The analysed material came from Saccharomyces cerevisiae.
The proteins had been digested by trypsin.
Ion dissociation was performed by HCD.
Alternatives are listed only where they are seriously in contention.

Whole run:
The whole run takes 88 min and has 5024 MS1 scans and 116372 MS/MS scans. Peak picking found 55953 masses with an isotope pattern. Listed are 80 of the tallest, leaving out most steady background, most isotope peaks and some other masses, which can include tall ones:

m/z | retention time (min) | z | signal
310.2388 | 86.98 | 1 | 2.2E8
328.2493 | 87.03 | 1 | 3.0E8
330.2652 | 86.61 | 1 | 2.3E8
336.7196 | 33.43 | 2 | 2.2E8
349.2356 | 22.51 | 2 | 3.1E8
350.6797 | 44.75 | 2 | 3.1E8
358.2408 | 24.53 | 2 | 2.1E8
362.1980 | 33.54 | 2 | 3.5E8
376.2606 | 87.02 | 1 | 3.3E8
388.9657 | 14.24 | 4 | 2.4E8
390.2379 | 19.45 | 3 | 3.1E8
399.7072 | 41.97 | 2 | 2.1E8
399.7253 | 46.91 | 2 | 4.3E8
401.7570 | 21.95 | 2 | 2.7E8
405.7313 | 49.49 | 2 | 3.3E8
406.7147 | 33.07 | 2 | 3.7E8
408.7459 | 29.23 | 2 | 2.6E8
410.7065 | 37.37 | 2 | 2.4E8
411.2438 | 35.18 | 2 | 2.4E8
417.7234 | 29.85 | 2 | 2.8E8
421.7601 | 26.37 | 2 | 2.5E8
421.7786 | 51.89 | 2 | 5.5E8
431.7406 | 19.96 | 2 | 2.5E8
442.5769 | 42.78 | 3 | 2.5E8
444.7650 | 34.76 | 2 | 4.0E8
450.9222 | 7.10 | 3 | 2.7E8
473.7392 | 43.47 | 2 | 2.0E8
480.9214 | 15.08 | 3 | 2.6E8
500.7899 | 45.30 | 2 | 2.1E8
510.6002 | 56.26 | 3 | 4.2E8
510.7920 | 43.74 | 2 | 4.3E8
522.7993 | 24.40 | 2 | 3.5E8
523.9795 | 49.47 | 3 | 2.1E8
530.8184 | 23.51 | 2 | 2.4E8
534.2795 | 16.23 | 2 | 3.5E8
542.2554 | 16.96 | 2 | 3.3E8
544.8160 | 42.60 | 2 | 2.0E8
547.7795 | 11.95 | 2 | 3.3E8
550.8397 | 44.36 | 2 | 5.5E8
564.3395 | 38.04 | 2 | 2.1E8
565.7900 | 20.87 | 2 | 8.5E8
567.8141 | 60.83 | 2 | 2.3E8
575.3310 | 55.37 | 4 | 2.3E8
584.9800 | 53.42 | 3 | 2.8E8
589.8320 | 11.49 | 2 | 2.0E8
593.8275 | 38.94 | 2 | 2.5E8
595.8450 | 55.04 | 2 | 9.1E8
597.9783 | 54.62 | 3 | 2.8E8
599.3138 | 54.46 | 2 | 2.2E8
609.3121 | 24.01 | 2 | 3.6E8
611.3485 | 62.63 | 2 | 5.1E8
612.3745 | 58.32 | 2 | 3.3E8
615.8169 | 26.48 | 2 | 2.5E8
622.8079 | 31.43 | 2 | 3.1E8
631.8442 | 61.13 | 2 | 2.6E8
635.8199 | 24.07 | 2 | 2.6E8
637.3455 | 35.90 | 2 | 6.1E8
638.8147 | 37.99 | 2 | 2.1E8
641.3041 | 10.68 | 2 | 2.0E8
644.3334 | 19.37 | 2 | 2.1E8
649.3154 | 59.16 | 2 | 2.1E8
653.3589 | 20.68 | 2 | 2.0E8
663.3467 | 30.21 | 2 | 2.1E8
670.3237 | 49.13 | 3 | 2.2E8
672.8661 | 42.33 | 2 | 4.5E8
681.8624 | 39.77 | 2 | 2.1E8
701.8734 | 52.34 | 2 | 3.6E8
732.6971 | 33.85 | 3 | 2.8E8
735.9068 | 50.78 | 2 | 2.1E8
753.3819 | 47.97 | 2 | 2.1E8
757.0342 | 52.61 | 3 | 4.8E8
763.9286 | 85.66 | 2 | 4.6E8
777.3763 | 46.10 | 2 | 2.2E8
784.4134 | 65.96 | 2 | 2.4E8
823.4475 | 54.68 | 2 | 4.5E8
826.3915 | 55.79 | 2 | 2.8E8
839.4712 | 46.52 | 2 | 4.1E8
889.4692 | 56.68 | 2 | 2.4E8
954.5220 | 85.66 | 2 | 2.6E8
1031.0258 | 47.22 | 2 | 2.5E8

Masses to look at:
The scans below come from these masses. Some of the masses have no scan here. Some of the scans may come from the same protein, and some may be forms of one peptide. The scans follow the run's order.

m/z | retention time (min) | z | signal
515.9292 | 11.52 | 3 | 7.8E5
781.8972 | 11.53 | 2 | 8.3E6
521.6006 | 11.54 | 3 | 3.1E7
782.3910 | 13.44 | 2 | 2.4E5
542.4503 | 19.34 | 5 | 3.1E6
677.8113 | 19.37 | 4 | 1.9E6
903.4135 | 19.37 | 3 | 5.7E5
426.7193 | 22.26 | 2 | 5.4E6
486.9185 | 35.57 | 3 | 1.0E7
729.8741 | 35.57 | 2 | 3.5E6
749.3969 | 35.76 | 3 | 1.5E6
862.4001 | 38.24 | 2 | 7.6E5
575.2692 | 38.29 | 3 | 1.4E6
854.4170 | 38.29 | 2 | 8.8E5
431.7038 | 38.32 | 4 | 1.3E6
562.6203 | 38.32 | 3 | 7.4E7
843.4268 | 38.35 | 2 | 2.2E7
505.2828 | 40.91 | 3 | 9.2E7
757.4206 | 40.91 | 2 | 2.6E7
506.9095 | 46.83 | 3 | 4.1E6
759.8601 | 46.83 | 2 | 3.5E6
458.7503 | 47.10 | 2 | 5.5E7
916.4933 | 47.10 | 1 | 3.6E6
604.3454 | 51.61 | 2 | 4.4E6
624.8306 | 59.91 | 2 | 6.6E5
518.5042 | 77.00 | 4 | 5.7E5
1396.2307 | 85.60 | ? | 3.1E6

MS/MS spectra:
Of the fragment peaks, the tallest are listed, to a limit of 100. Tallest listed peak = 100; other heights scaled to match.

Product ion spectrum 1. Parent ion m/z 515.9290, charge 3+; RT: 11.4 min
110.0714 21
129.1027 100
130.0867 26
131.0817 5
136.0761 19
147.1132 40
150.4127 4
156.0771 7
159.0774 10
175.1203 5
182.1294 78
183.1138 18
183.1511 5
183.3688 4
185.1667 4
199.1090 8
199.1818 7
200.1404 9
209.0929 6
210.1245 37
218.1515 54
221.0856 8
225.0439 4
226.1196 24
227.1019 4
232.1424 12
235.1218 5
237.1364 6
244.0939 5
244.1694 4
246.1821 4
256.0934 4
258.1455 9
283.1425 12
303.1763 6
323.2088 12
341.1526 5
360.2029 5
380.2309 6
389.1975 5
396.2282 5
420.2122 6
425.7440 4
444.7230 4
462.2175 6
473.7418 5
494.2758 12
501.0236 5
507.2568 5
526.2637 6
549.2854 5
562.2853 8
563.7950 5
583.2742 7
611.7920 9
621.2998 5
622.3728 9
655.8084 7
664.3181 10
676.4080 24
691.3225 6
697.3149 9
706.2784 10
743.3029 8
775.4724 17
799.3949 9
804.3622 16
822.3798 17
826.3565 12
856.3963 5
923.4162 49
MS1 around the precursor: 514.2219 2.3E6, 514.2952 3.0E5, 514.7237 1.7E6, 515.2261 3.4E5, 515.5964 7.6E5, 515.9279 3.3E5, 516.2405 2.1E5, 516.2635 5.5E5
ID: (-17.03)-QVLGNKPENYSDAK
Reliability: 0.90
Labelled peaks: y1-H2O 129.1027, y1-NH3 130.0867, imm. Y 136.0761, y1 147.1132, a2 183.1138, y2-H2O 200.1404, y2 218.1515, b6-H2O²⁺ 303.1763, y4 420.2122, y8²⁺ 462.2175, b9-NH3²⁺ 473.7418, y9²⁺ 526.2637, y5 583.2742, y11²⁺ 611.7920, b12-H2O²⁺ 655.8084, b13-H2O²⁺ 691.3225, y6 697.3149, y7 826.3565, y8 923.4162

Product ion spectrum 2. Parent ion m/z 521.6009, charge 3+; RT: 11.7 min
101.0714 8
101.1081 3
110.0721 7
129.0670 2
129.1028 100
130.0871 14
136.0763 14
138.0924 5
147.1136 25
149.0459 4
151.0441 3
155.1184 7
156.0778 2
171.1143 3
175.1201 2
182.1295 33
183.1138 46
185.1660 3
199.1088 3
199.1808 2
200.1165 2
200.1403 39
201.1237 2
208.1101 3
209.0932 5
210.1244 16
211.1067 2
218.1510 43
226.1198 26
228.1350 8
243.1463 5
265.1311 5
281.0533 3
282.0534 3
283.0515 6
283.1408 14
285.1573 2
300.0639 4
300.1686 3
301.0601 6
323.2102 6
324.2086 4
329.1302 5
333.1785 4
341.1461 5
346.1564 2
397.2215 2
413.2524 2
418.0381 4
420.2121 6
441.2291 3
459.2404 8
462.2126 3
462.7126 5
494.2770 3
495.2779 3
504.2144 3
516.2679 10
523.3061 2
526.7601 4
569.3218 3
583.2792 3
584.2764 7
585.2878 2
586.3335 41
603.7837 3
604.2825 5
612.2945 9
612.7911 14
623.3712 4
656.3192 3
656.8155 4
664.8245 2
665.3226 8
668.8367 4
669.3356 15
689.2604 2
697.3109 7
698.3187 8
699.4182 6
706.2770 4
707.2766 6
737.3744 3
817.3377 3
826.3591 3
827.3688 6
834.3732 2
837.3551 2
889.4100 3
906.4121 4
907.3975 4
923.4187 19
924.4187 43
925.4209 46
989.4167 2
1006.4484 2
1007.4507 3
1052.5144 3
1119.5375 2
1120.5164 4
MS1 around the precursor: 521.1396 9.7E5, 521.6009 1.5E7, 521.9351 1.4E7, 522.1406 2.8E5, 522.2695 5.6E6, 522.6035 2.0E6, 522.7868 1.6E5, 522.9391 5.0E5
Relative to scan 1, this peptide measures about 17.02 Da heavier. The peaks in common include that scan's y1, y2, y4, y5, y6, y7, y8 and y8²⁺.
ID: QVLGNKPENYSDAK
Reliability: 0.99
Labelled peaks: a1 101.0714, imm. K 101.1081, y1-H2O 129.1028, y1-NH3 130.0871, imm. Y 136.0763, y1 147.1136, a2 200.1403, y2-NH3 201.1237, b2-H2O 210.1244, b2-NH3 211.1067, y2 218.1510, b2 228.1350, LGN internal 285.1573, GNK internal 300.1686, b3-H2O 323.2102, y3 333.1785, PEN internal 341.1461, GNKP internal 397.2215, LGNK internal 413.2524, y4 420.2121, y8²⁺ 462.2126, b5-H2O 494.2770, PENY internal 504.2144, y5 583.2792, y6 697.3109, y7 826.3591, y8 923.4187

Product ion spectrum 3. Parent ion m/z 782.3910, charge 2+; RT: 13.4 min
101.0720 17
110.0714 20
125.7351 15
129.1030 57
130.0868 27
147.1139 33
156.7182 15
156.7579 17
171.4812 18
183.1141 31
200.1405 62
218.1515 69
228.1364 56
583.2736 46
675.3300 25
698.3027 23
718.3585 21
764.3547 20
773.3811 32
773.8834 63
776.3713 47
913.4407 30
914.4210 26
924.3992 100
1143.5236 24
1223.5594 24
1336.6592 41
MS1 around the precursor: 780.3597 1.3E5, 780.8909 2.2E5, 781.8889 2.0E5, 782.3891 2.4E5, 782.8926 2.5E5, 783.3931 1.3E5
Compared with scan 2, this peptide measures about 0.99 Da heavier. Shared peaks include scan 2's b2, y1, y2 and y5. Moved by the same mass: scan 2's y6 to 698.3027, y8 to 924.3992.
ID: QVLGNKPEN(+0.98)YSDAK
Reliability: 0.99
Labelled peaks: a1 101.0720, y1-H2O 129.1030, y1-NH3 130.0868, y1 147.1139, a2 200.1405, y2 218.1515, b2 228.1364, y5 583.2736, y6 698.3027, y13²⁺ 718.3585, p-H2O²⁺ 773.3811, p-NH3²⁺ 773.8834, y8 924.3992, y11 1223.5594, y12 1336.6592

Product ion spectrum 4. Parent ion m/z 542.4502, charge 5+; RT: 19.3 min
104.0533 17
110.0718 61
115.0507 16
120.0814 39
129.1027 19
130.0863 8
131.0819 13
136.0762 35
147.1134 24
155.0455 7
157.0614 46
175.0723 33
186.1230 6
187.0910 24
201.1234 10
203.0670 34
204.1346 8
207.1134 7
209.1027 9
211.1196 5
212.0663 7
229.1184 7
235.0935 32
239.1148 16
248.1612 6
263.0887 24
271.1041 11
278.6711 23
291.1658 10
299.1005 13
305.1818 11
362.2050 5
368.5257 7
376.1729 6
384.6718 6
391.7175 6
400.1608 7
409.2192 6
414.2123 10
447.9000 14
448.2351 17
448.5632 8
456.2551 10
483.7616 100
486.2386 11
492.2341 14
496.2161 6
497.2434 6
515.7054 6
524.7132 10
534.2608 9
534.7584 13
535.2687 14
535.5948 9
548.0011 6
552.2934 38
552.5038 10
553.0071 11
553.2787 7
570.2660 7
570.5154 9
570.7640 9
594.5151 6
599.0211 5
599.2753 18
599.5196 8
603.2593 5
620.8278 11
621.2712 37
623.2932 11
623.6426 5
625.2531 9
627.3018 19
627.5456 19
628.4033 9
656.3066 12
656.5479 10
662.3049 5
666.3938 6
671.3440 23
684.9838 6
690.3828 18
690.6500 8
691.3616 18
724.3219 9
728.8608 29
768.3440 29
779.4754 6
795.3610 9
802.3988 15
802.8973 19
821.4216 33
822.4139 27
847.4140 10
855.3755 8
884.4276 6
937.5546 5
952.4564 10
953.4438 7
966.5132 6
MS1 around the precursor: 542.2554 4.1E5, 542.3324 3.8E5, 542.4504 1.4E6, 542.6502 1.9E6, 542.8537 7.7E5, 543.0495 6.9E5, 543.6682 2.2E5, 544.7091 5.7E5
ID: SDLDAHSDTYFN(+0.98)THHPSPEQRPR
Reliability: 0.98
Labelled peaks: imm. H 110.0718, imm. F 120.0814, imm. Y 136.0762, a2 175.0723, b2 203.0670, y4²⁺ 278.6711, y9³⁺ 368.5257, THH internal 376.1729, y6²⁺ 391.7175, y10³⁺ 414.2123, y11³⁺ 447.9000, y11³⁺ iso1 448.2351, y8²⁺ 483.7616, y12³⁺ 486.2386, y13³⁺ 535.2687, y9²⁺ 552.2934, y10²⁺ 620.8278, b6-H2O 621.2712, y15³⁺ 623.2932, y11²⁺ 671.3440, y17³⁺ 690.6500, y12²⁺ 728.8608, y13²⁺ 802.3988, y13²⁺ iso1 802.8973, y8 966.5132

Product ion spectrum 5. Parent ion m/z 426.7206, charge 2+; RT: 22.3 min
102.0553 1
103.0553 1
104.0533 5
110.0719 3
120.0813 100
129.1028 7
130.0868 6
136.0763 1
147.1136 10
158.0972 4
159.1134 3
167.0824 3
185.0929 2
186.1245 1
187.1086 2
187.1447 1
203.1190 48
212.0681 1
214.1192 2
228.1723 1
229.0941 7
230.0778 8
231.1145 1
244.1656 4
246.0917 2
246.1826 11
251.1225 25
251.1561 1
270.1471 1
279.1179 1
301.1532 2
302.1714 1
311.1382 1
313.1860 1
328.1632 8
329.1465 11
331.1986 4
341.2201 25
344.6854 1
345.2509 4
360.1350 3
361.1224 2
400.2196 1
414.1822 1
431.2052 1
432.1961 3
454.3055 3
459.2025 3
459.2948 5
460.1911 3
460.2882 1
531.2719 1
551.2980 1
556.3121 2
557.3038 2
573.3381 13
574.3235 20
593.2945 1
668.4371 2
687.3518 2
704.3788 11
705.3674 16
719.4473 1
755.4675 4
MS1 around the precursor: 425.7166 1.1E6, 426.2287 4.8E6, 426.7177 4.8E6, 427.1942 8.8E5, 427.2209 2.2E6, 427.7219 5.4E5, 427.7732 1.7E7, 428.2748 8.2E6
ID: FMN(+0.98)NVVK
Reliability: 0.95
Labelled peaks: imm. M 104.0533, imm. F 120.0813, y1-H2O 129.1028, y1-NH3 130.0868, y1 147.1136, NV-CO internal 186.1245, NV internal 214.1192, y2-H2O 228.1723, N(+0.98)N internal 230.0778, y2 246.1826, a2 251.1225, b2 279.1179, NVV internal 313.1860, N(+0.98)NV internal 329.1465, y3 345.2509, MN(+0.98)N internal 361.1224, y4 459.2948, MN(+0.98)NV internal 460.1911, y5 574.3235, y6 705.3674

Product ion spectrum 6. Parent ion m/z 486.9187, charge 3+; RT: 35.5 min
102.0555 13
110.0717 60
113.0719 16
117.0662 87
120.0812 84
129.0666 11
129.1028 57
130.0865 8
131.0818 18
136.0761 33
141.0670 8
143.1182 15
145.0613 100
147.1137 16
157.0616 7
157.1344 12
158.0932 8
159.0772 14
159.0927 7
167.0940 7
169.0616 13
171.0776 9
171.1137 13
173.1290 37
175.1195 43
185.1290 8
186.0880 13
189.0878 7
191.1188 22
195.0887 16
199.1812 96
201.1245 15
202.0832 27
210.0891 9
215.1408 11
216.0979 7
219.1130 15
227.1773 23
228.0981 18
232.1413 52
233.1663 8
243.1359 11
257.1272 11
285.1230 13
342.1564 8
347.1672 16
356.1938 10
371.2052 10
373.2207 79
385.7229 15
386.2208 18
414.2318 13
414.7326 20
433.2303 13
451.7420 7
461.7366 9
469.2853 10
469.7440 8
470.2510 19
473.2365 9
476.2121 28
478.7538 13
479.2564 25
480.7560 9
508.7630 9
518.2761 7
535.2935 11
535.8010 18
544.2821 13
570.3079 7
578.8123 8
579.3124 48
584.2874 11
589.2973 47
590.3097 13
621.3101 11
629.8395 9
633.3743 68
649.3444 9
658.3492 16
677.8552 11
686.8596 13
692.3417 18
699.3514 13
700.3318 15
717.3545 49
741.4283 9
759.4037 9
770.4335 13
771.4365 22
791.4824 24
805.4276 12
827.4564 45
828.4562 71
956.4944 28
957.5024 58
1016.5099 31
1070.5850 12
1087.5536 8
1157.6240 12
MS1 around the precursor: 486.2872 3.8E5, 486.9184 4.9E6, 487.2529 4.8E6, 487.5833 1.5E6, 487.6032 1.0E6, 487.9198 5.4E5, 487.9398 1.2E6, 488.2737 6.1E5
ID: SGGTSLEGHFLPTR
Reliability: 0.99
Labelled peaks: imm. E 102.0555, imm. H 110.0717, a2 117.0662, imm. F 120.0812, b2 145.0613, y1-NH3 158.0932, y1 175.1195, b3 202.0832, GGT internal 216.0979, b4-H2O 285.1230, GHF internal 342.1564, y3-NH3 356.1938, y3 373.2207, y6²⁺ 385.7229, y7²⁺ 414.2318, y8-H2O²⁺ 469.7440, y8²⁺ 478.7538, y9²⁺ 535.2935, y10²⁺ 578.8123, y5 633.3743, y6 770.4335, y7 827.4564, y8 956.4944

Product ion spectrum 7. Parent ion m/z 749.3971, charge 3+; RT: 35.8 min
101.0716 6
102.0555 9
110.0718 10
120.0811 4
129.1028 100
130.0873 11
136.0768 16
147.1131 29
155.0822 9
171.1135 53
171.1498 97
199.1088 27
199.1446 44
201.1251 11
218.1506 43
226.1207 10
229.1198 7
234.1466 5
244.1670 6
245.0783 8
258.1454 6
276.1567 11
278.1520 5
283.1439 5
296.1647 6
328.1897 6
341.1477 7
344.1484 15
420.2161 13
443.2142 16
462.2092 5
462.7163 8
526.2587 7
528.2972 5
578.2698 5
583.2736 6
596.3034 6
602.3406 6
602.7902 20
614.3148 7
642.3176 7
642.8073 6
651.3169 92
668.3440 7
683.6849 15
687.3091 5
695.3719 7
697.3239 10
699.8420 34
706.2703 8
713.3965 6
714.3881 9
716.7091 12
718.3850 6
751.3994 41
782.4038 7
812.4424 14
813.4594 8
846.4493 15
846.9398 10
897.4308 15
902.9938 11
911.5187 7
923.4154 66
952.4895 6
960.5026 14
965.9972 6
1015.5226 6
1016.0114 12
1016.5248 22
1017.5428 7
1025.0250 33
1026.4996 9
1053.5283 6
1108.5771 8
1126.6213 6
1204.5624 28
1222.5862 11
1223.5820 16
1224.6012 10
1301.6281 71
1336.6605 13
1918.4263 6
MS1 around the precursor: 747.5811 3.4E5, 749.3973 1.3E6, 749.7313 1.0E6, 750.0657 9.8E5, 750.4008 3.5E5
Against scan 2, the neutral mass is about 683.39 Da heavier. Shared peaks include that scan's y1, y2, y4, y5, y6, y8 and y8²⁺. Moved by the same mass: that scan's b2 to 911.5187 (b8 here).
ID: VVEDLKQVLGNKPENYSDAK
Reliability: 0.99
Labelled peaks: imm. Q 101.0716, imm. E 102.0555, y1-H2O 129.1028, y1-NH3 130.0873, imm. Y 136.0768, y1 147.1131, a2 171.1498, b2 199.1446, y2-NH3 201.1251, y2 218.1506, b3 328.1897, PEN internal 341.1477, VED internal 344.1484, y4 420.2161, b4 443.2142, y8²⁺ 462.2092, y9²⁺ 526.2587, y5 583.2736, y11-H2O²⁺ 602.7902, y6 697.3239, PENYSD internal 706.2703, b7 812.4424, b8 911.5187, y8 923.4154, y18-H2O²⁺ 1015.5226, y18-NH3²⁺ 1016.0114, y11-H2O 1204.5624, y11 1222.5862, y11 iso1 1223.5820

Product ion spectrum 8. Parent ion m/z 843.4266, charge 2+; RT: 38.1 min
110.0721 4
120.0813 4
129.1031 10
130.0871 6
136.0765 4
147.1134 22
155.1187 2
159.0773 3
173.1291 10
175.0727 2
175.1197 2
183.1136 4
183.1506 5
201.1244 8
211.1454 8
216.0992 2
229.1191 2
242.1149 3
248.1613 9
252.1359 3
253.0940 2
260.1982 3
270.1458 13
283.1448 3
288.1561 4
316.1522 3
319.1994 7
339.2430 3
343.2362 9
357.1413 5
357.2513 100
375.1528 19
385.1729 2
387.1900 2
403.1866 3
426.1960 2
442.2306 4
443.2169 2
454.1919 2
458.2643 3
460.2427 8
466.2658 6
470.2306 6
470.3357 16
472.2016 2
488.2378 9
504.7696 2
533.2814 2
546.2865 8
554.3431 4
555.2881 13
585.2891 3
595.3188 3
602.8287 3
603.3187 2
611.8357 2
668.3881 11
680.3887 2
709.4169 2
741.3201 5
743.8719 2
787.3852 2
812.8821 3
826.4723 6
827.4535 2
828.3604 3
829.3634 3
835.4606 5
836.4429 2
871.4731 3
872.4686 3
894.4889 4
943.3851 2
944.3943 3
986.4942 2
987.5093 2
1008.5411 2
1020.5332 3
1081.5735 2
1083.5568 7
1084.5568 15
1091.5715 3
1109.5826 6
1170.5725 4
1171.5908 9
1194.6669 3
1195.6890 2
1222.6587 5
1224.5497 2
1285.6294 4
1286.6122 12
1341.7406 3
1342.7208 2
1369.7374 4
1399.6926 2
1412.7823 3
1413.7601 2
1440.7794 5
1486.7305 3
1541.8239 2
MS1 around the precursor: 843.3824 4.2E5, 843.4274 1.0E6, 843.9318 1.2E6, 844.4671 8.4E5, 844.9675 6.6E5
ID: LSSLDSPDYLHDPVK
Reliability: 0.99
Labelled peaks: imm. H 110.0721, y1-H2O 129.1031, y1-NH3 130.0871, imm. Y 136.0765, y1 147.1134, a2 173.1291, b2-H2O 183.1136, b2 201.1244, b3-H2O 270.1458, b3 288.1561, SLD internal 316.1522, y3 343.2362, SSLD internal 403.1866, y4 458.2643, y9-H2O²⁺ 533.2814, b6-H2O 585.2891, y5 595.3188, PDYLHD internal 741.3201, y7 871.4731, y7 iso1 872.4686, y8 986.4942, y9 1083.5568, y10 1170.5725, y11 1285.6294

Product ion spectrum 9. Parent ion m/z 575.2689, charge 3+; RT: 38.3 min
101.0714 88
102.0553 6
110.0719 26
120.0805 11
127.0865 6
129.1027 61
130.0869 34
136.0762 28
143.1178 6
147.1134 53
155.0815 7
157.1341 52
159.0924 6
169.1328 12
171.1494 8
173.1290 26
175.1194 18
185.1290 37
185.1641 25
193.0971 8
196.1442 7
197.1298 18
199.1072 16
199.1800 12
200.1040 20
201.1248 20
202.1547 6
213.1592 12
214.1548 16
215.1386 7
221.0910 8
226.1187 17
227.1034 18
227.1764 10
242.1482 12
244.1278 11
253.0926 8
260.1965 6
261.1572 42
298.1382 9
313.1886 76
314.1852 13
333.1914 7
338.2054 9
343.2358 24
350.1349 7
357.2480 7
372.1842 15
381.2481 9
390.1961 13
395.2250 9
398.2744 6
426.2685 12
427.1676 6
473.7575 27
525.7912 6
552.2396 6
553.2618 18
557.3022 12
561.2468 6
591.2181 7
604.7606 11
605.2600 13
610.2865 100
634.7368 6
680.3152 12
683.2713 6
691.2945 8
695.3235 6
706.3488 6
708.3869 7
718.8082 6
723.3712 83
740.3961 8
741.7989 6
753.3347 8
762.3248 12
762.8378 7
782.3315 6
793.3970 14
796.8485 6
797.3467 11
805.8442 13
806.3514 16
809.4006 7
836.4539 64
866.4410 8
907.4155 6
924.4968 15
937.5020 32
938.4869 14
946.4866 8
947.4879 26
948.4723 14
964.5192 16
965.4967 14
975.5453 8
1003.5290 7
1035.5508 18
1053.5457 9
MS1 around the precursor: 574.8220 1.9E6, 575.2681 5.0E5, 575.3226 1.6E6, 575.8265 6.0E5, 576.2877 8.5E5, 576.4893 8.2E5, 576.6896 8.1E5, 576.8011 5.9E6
Relative to scan 8, the neutral mass is about 37.95 Da heavier. Shared peaks include scan 8's b2, y1 and y3.
ID: LSSLDSPDYLHDPVK and a calcium ion in place of two protons (+37.947 Da), position not fixed by the fragments
Reliability: 0.90
Labelled peaks: imm. H 110.0719, y1-H2O 129.1027, y1-NH3 130.0869, imm. Y 136.0762, y1 147.1134, a2 173.1290, b2 201.1248, y3 343.2358, y9-H2O²⁺ 552.2396, y9²⁺ 561.2468, y10²⁺ 604.7606, y10²⁺ iso1 605.2600, b12²⁺ 691.2945, y6 708.3869, y12²⁺ 718.8082, y13-H2O²⁺ 753.3347, y13²⁺ 762.3248, y14-H2O²⁺ 796.8485, y14-NH3²⁺ 797.3467, y14²⁺ 805.8442, y14²⁺ iso1 806.3514

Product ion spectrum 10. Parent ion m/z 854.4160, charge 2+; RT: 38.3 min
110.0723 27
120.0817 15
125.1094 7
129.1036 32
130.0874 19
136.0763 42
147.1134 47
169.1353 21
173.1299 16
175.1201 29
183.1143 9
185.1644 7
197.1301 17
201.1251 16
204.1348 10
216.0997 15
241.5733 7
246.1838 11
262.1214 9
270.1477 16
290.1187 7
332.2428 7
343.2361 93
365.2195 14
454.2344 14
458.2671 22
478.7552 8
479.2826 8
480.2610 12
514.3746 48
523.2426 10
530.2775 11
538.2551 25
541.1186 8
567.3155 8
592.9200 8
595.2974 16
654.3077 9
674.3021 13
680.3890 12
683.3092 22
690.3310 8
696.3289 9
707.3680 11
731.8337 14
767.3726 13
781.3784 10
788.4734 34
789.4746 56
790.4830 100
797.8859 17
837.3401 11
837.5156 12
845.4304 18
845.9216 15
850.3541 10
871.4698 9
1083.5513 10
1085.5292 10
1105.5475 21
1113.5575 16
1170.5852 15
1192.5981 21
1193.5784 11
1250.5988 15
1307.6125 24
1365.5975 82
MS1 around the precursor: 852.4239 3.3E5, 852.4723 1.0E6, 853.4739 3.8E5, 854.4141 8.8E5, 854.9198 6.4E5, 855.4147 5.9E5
Against scan 8, the neutral mass is about 21.98 Da heavier. The peaks in common include that scan's b2, y1, y3, y4, y7, y9 and y10. Shifted by that mass: that scan's y11 to 1307.6125.
ID: LSSLDSPDYLHDPVK + a sodium ion in place of a proton (+21.982 Da) (site open)
Reliability: 0.90
Labelled peaks: imm. H 110.0723, y1-H2O 129.1036, y1-NH3 130.0874, imm. Y 136.0763, y1 147.1134, PV-CO internal 169.1353, a2 173.1299, b2-H2O 183.1143, PV internal 197.1301, b2 201.1251, y2 246.1838, b3-H2O 270.1477, y3 343.2361, y4 458.2671, b5 538.2551, y11²⁺ 654.3077, b12-H2O²⁺ 674.3021, b12²⁺ 683.3092, b13²⁺ 731.8337, b14²⁺ 781.3784, y14²⁺ 797.8859, p-H2O²⁺ 845.4304, p-NH3²⁺ 845.9216, y7 871.4698, y9 1083.5513, y10 1170.5852, b11 1250.5988, y11 1307.6125, b12 1365.5975

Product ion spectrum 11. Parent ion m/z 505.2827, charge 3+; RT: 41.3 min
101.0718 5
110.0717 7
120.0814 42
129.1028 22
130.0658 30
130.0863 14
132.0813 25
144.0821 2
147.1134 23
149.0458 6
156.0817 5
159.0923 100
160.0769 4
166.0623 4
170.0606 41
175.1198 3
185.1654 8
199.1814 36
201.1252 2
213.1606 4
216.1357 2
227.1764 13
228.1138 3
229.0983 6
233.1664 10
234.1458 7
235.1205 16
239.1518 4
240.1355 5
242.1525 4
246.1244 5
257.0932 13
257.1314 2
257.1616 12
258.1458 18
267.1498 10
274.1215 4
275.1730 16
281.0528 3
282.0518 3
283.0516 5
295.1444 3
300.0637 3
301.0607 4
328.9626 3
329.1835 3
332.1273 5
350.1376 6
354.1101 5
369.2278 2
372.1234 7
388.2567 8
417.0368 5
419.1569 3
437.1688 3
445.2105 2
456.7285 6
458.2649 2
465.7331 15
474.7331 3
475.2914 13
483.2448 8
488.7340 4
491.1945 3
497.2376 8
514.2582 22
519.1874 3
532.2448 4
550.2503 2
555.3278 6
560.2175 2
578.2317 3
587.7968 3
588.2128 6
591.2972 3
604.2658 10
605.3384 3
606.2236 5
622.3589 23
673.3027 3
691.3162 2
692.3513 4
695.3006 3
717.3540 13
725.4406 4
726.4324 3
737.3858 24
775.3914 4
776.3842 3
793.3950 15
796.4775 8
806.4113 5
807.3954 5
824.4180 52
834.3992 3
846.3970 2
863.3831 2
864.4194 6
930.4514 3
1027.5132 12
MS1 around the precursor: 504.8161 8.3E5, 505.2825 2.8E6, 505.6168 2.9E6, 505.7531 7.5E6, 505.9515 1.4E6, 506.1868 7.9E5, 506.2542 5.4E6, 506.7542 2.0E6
ID: IILFPHTTEEVSK
Reliability: 0.99
Labelled peaks: imm. H 110.0717, imm. F 120.0814, y1-H2O 129.1028, y1-NH3 130.0863, y1 147.1134, a2 199.1814, y2-H2O 216.1357, b2 227.1764, y2 234.1458, y8-H2O²⁺ 456.7285, y8²⁺ 465.7331, y9²⁺ 514.2582, y10²⁺ 587.7968, y5 591.2972, y6 692.3513, PHTTEE internal 695.3006, y7-H2O 775.3914, y7 793.3950, y8 930.4514, y9 1027.5132
Another precursor seems to contribute: WSDFSLQK/2 at m/z 505.75, with b2 274.1215, y2 275.1730, y3 388.2567, y4 475.2914, y5 622.3589, y6 737.3858, y7 824.4180

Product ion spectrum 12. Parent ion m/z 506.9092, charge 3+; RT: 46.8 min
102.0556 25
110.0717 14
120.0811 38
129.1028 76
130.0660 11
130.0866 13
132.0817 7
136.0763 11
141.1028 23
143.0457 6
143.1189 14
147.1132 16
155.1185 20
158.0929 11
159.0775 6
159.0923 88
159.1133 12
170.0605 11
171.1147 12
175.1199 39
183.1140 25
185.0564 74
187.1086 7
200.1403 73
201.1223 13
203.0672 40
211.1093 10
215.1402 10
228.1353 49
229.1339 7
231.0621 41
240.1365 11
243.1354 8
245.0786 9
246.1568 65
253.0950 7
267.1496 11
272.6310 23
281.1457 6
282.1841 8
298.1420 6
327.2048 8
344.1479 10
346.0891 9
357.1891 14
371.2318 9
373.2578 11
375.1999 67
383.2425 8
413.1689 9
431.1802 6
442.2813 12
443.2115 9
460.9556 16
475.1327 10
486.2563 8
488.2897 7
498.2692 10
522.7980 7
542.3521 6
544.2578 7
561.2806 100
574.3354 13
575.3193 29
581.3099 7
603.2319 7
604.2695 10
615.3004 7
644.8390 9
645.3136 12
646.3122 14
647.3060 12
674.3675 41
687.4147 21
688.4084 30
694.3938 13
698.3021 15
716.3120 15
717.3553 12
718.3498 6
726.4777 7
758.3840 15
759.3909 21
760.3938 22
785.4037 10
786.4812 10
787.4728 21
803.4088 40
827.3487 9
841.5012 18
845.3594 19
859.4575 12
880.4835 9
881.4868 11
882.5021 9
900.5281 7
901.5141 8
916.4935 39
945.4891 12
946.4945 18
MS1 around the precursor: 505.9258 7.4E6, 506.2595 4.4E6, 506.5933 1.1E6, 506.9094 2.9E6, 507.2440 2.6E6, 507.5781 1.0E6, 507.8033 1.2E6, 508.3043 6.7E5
ID: DDDEKLELWEAR
Reliability: 0.99
Labelled peaks: imm. E 102.0556, y1-NH3 158.0929, imm. W 159.0923, y1 175.1199, a2 203.0672, y2-NH3 229.1339, b2 231.0621, y2 246.1568, y4-NH3²⁺ 272.6310, y4²⁺ 281.1457, b3 346.0891, y3-H2O 357.1891, EKL internal 371.2318, y3 375.1999, b4 475.1327, DEKL internal 486.2563, y8²⁺ 522.7980, y4-NH3 544.2578, y4 561.2806, b5 603.2319, y10²⁺ 644.8390, y5 674.3675, b6-H2O 698.3021, b6 716.3120, y6-H2O 785.4037, y6 803.4088, b7-H2O 827.3487, b7 845.3594, y7 916.4935

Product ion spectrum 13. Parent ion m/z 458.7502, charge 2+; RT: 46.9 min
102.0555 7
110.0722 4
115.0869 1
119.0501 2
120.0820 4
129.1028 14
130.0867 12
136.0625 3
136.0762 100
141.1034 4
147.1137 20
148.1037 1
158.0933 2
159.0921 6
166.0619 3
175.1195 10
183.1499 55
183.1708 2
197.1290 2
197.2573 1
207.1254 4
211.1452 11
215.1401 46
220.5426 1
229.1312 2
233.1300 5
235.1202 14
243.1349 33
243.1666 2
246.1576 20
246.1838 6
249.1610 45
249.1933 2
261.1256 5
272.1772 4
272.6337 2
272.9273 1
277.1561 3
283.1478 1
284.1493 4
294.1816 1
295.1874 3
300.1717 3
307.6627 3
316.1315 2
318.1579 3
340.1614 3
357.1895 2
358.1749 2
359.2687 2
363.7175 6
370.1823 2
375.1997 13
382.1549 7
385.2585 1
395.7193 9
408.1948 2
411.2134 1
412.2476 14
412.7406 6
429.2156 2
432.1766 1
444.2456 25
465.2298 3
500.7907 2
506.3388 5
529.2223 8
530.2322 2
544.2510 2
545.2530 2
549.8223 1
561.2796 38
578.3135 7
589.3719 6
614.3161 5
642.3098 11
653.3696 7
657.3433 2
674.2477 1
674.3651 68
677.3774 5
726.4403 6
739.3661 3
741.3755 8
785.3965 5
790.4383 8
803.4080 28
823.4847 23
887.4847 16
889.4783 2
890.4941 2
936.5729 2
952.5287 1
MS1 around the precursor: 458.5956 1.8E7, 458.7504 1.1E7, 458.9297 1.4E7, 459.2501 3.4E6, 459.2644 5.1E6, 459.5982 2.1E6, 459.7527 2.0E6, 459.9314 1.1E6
Against scan 12, this peptide measures about 602.22 Da lighter. Shared peaks include scan 12's y1, y2, y3, y4, y5 and y6. Moved by the same mass: scan 12's b7 to 243.1349 (b2 here).
ID: LELWEAR
Reliability: 0.99
Labelled peaks: imm. E 102.0555, y1-NH3 158.0933, imm. W 159.0921, y1 175.1195, a2 215.1401, y2-NH3 229.1312, b2 243.1349, y2 246.1576, y4-NH3²⁺ 272.6337, y3-H2O 357.1895, y3-NH3 358.1749, y3 375.1997, ELW internal 429.2156, y4-NH3 544.2510, y4 561.2796, y5-NH3 657.3433, y5 674.3651, y6-H2O 785.3965, y6 803.4080

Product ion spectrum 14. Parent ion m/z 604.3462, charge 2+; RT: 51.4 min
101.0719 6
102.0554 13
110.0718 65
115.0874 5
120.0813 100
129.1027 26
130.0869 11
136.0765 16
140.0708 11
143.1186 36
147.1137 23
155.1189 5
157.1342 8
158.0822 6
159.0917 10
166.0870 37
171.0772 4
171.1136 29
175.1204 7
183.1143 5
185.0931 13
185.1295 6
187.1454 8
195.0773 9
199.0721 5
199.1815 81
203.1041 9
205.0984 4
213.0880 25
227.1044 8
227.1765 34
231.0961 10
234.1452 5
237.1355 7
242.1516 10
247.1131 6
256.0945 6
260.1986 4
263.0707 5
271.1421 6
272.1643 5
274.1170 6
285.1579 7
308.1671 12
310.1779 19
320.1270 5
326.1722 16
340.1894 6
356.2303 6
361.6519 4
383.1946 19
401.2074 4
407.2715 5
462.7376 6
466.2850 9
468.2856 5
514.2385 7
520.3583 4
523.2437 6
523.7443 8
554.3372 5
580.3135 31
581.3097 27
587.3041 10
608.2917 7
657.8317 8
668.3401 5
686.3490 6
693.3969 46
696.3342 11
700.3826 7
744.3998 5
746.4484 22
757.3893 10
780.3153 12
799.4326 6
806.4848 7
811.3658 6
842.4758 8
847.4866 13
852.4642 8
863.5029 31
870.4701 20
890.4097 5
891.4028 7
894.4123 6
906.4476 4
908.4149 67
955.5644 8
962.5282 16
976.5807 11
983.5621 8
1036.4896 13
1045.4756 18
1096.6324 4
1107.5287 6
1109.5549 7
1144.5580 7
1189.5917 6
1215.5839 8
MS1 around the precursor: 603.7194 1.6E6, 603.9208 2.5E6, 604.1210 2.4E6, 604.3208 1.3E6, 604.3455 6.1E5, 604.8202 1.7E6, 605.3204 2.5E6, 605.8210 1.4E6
ID: ETLGIIGNVYK selected as M+1
Reliability: 0.90
Labelled peaks: a1 102.0554, y1-H2O 129.1027, y1-NH3 130.0869, imm. Y 136.0765, y1 147.1137, a2 203.1041, b2-H2O 213.0880, b2 231.0961, GNV internal 271.1421, TLG internal 272.1643, IGN internal 285.1579, y2 310.1779, b3-H2O 326.1722, b4-H2O 383.1946, b4 401.2074, y5 580.3135, y6 693.3969, y7 806.4848, y8 863.5029, y9 976.5807

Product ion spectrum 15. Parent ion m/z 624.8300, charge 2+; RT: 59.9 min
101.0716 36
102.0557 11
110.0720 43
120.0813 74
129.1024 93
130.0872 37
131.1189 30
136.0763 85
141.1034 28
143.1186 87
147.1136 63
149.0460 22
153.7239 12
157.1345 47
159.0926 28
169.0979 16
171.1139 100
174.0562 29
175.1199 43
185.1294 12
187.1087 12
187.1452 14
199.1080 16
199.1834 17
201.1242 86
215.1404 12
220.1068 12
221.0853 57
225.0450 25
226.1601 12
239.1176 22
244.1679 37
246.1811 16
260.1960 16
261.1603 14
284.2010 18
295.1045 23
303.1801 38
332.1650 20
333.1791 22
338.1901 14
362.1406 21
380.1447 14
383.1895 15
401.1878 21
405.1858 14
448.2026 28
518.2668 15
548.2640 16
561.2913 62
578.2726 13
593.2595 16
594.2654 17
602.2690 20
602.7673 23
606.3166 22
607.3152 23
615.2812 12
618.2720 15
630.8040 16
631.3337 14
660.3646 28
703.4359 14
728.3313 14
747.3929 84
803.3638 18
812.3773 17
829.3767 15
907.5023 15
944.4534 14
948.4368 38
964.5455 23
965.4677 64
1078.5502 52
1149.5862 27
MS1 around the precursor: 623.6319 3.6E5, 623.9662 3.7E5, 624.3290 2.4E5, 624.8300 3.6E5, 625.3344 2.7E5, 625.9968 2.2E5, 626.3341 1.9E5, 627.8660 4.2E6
ID: VALW(+31.99)SVLDADK
Reliability: 0.90
Labelled peaks: y1-H2O 129.1024, y1-NH3 130.0872, a2 143.1186, y1 147.1136, imm. W 159.0926, b2 171.1139, b3 284.2010, y3 333.1791, y4 448.2026, LW(+31.99)SV internal 518.2668, y5 561.2913, y6 660.3646, y7 747.3929, y8-NH3 948.4368, y8 965.4677, y9 1078.5502, y10 1149.5862

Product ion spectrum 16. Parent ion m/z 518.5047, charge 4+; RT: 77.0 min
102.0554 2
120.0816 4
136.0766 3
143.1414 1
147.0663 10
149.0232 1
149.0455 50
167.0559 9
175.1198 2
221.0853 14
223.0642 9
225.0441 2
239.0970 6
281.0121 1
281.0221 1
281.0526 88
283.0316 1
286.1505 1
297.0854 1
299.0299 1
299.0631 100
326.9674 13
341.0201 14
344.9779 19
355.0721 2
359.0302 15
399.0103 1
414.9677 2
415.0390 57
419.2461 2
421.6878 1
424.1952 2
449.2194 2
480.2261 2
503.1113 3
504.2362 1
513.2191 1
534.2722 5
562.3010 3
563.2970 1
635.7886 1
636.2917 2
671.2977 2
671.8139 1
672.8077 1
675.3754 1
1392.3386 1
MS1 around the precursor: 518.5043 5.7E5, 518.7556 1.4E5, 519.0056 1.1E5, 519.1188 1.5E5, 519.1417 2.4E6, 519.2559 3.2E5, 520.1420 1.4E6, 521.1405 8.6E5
ID: REYLLEELGEAPVDLMR + a calcium ion in place of two protons (+37.947 Da) (site open)
Reliability: 0.40
Labelled peaks: imm. E 102.0554, imm. Y 136.0766, y1 175.1198, b2 286.1505, y3 419.2461, b6²⁺ 421.6878, b3 449.2194, y4 534.2722, b4 562.3010, b10²⁺ 635.7886, b10²⁺ iso1 636.2917, b11²⁺ 671.2977, b5 675.3754

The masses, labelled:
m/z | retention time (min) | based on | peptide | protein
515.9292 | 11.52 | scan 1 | (-17.03)-QVLGNKPENYSDAK | DLD1
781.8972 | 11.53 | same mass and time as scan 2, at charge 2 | QVLGNKPENYSDAK | DLD1
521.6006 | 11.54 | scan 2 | QVLGNKPENYSDAK | DLD1
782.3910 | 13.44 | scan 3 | QVLGNKPEN(+0.98)YSDAK | DLD1
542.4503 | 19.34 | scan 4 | SDLDAHSDTYFN(+0.98)THHPSPEQRPR | DLD1
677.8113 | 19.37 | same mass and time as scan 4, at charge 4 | SDLDAHSDTYFN(+0.98)THHPSPEQRPR | DLD1
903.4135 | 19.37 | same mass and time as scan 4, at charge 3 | SDLDAHSDTYFN(+0.98)THHPSPEQRPR | DLD1
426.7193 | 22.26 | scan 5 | FMN(+0.98)NVVK | DLD1
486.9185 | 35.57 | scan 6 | SGGTSLEGHFLPTR | DLD1
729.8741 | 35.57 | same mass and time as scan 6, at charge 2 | SGGTSLEGHFLPTR | DLD1
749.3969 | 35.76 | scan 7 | VVEDLKQVLGNKPENYSDAK | DLD1
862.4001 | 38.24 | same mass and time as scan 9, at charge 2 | LSSLDSPDYLHDPVK with a calcium ion in place of two protons (+37.947 Da) (unlocalised) | DLD1
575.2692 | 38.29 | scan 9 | LSSLDSPDYLHDPVK with a calcium ion in place of two protons (+37.947 Da) (unlocalised) | DLD1
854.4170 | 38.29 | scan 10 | LSSLDSPDYLHDPVK and a sodium ion in place of a proton (+21.982 Da), position not fixed by the fragments | DLD1
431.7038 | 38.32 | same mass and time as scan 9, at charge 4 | LSSLDSPDYLHDPVK + a calcium ion in place of two protons (+37.947 Da) (site open) | DLD1
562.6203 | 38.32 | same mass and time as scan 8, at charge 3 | LSSLDSPDYLHDPVK | DLD1
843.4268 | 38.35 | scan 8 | LSSLDSPDYLHDPVK | DLD1
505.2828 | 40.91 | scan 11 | IILFPHTTEEVSK | DLD1
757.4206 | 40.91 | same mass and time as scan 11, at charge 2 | IILFPHTTEEVSK | DLD1
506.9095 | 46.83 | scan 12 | DDDEKLELWEAR | DLD1
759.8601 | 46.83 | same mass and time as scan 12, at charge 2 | DDDEKLELWEAR | DLD1
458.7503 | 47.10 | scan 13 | LELWEAR | DLD1
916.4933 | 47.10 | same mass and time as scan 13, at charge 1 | LELWEAR | DLD1
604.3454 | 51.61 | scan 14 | ETLGIIGNVYK selected as M+1 | RIM2
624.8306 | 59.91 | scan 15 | VALW(+31.99)SVLDADK | DLD1
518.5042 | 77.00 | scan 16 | REYLLEELGEAPVDLMR with a calcium ion in place of two protons (+37.947 Da); the site is not settled (only a guess) | DLD1, if the peptide is right
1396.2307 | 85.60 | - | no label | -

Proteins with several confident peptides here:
- Scans 1, 2, 3, 4, 5, 6, 7, 8, 9, 10, 11, 12, 13 and 15: 10 peptides of D-lactate dehydrogenase [cytochrome] 1, mitochondrial (DLD1, P32891). These scans cover residues 92-106, 110-165, 181-194, 206-212, 425-436 and 438-448 of its 587 residues. Scan 16 may belong here too.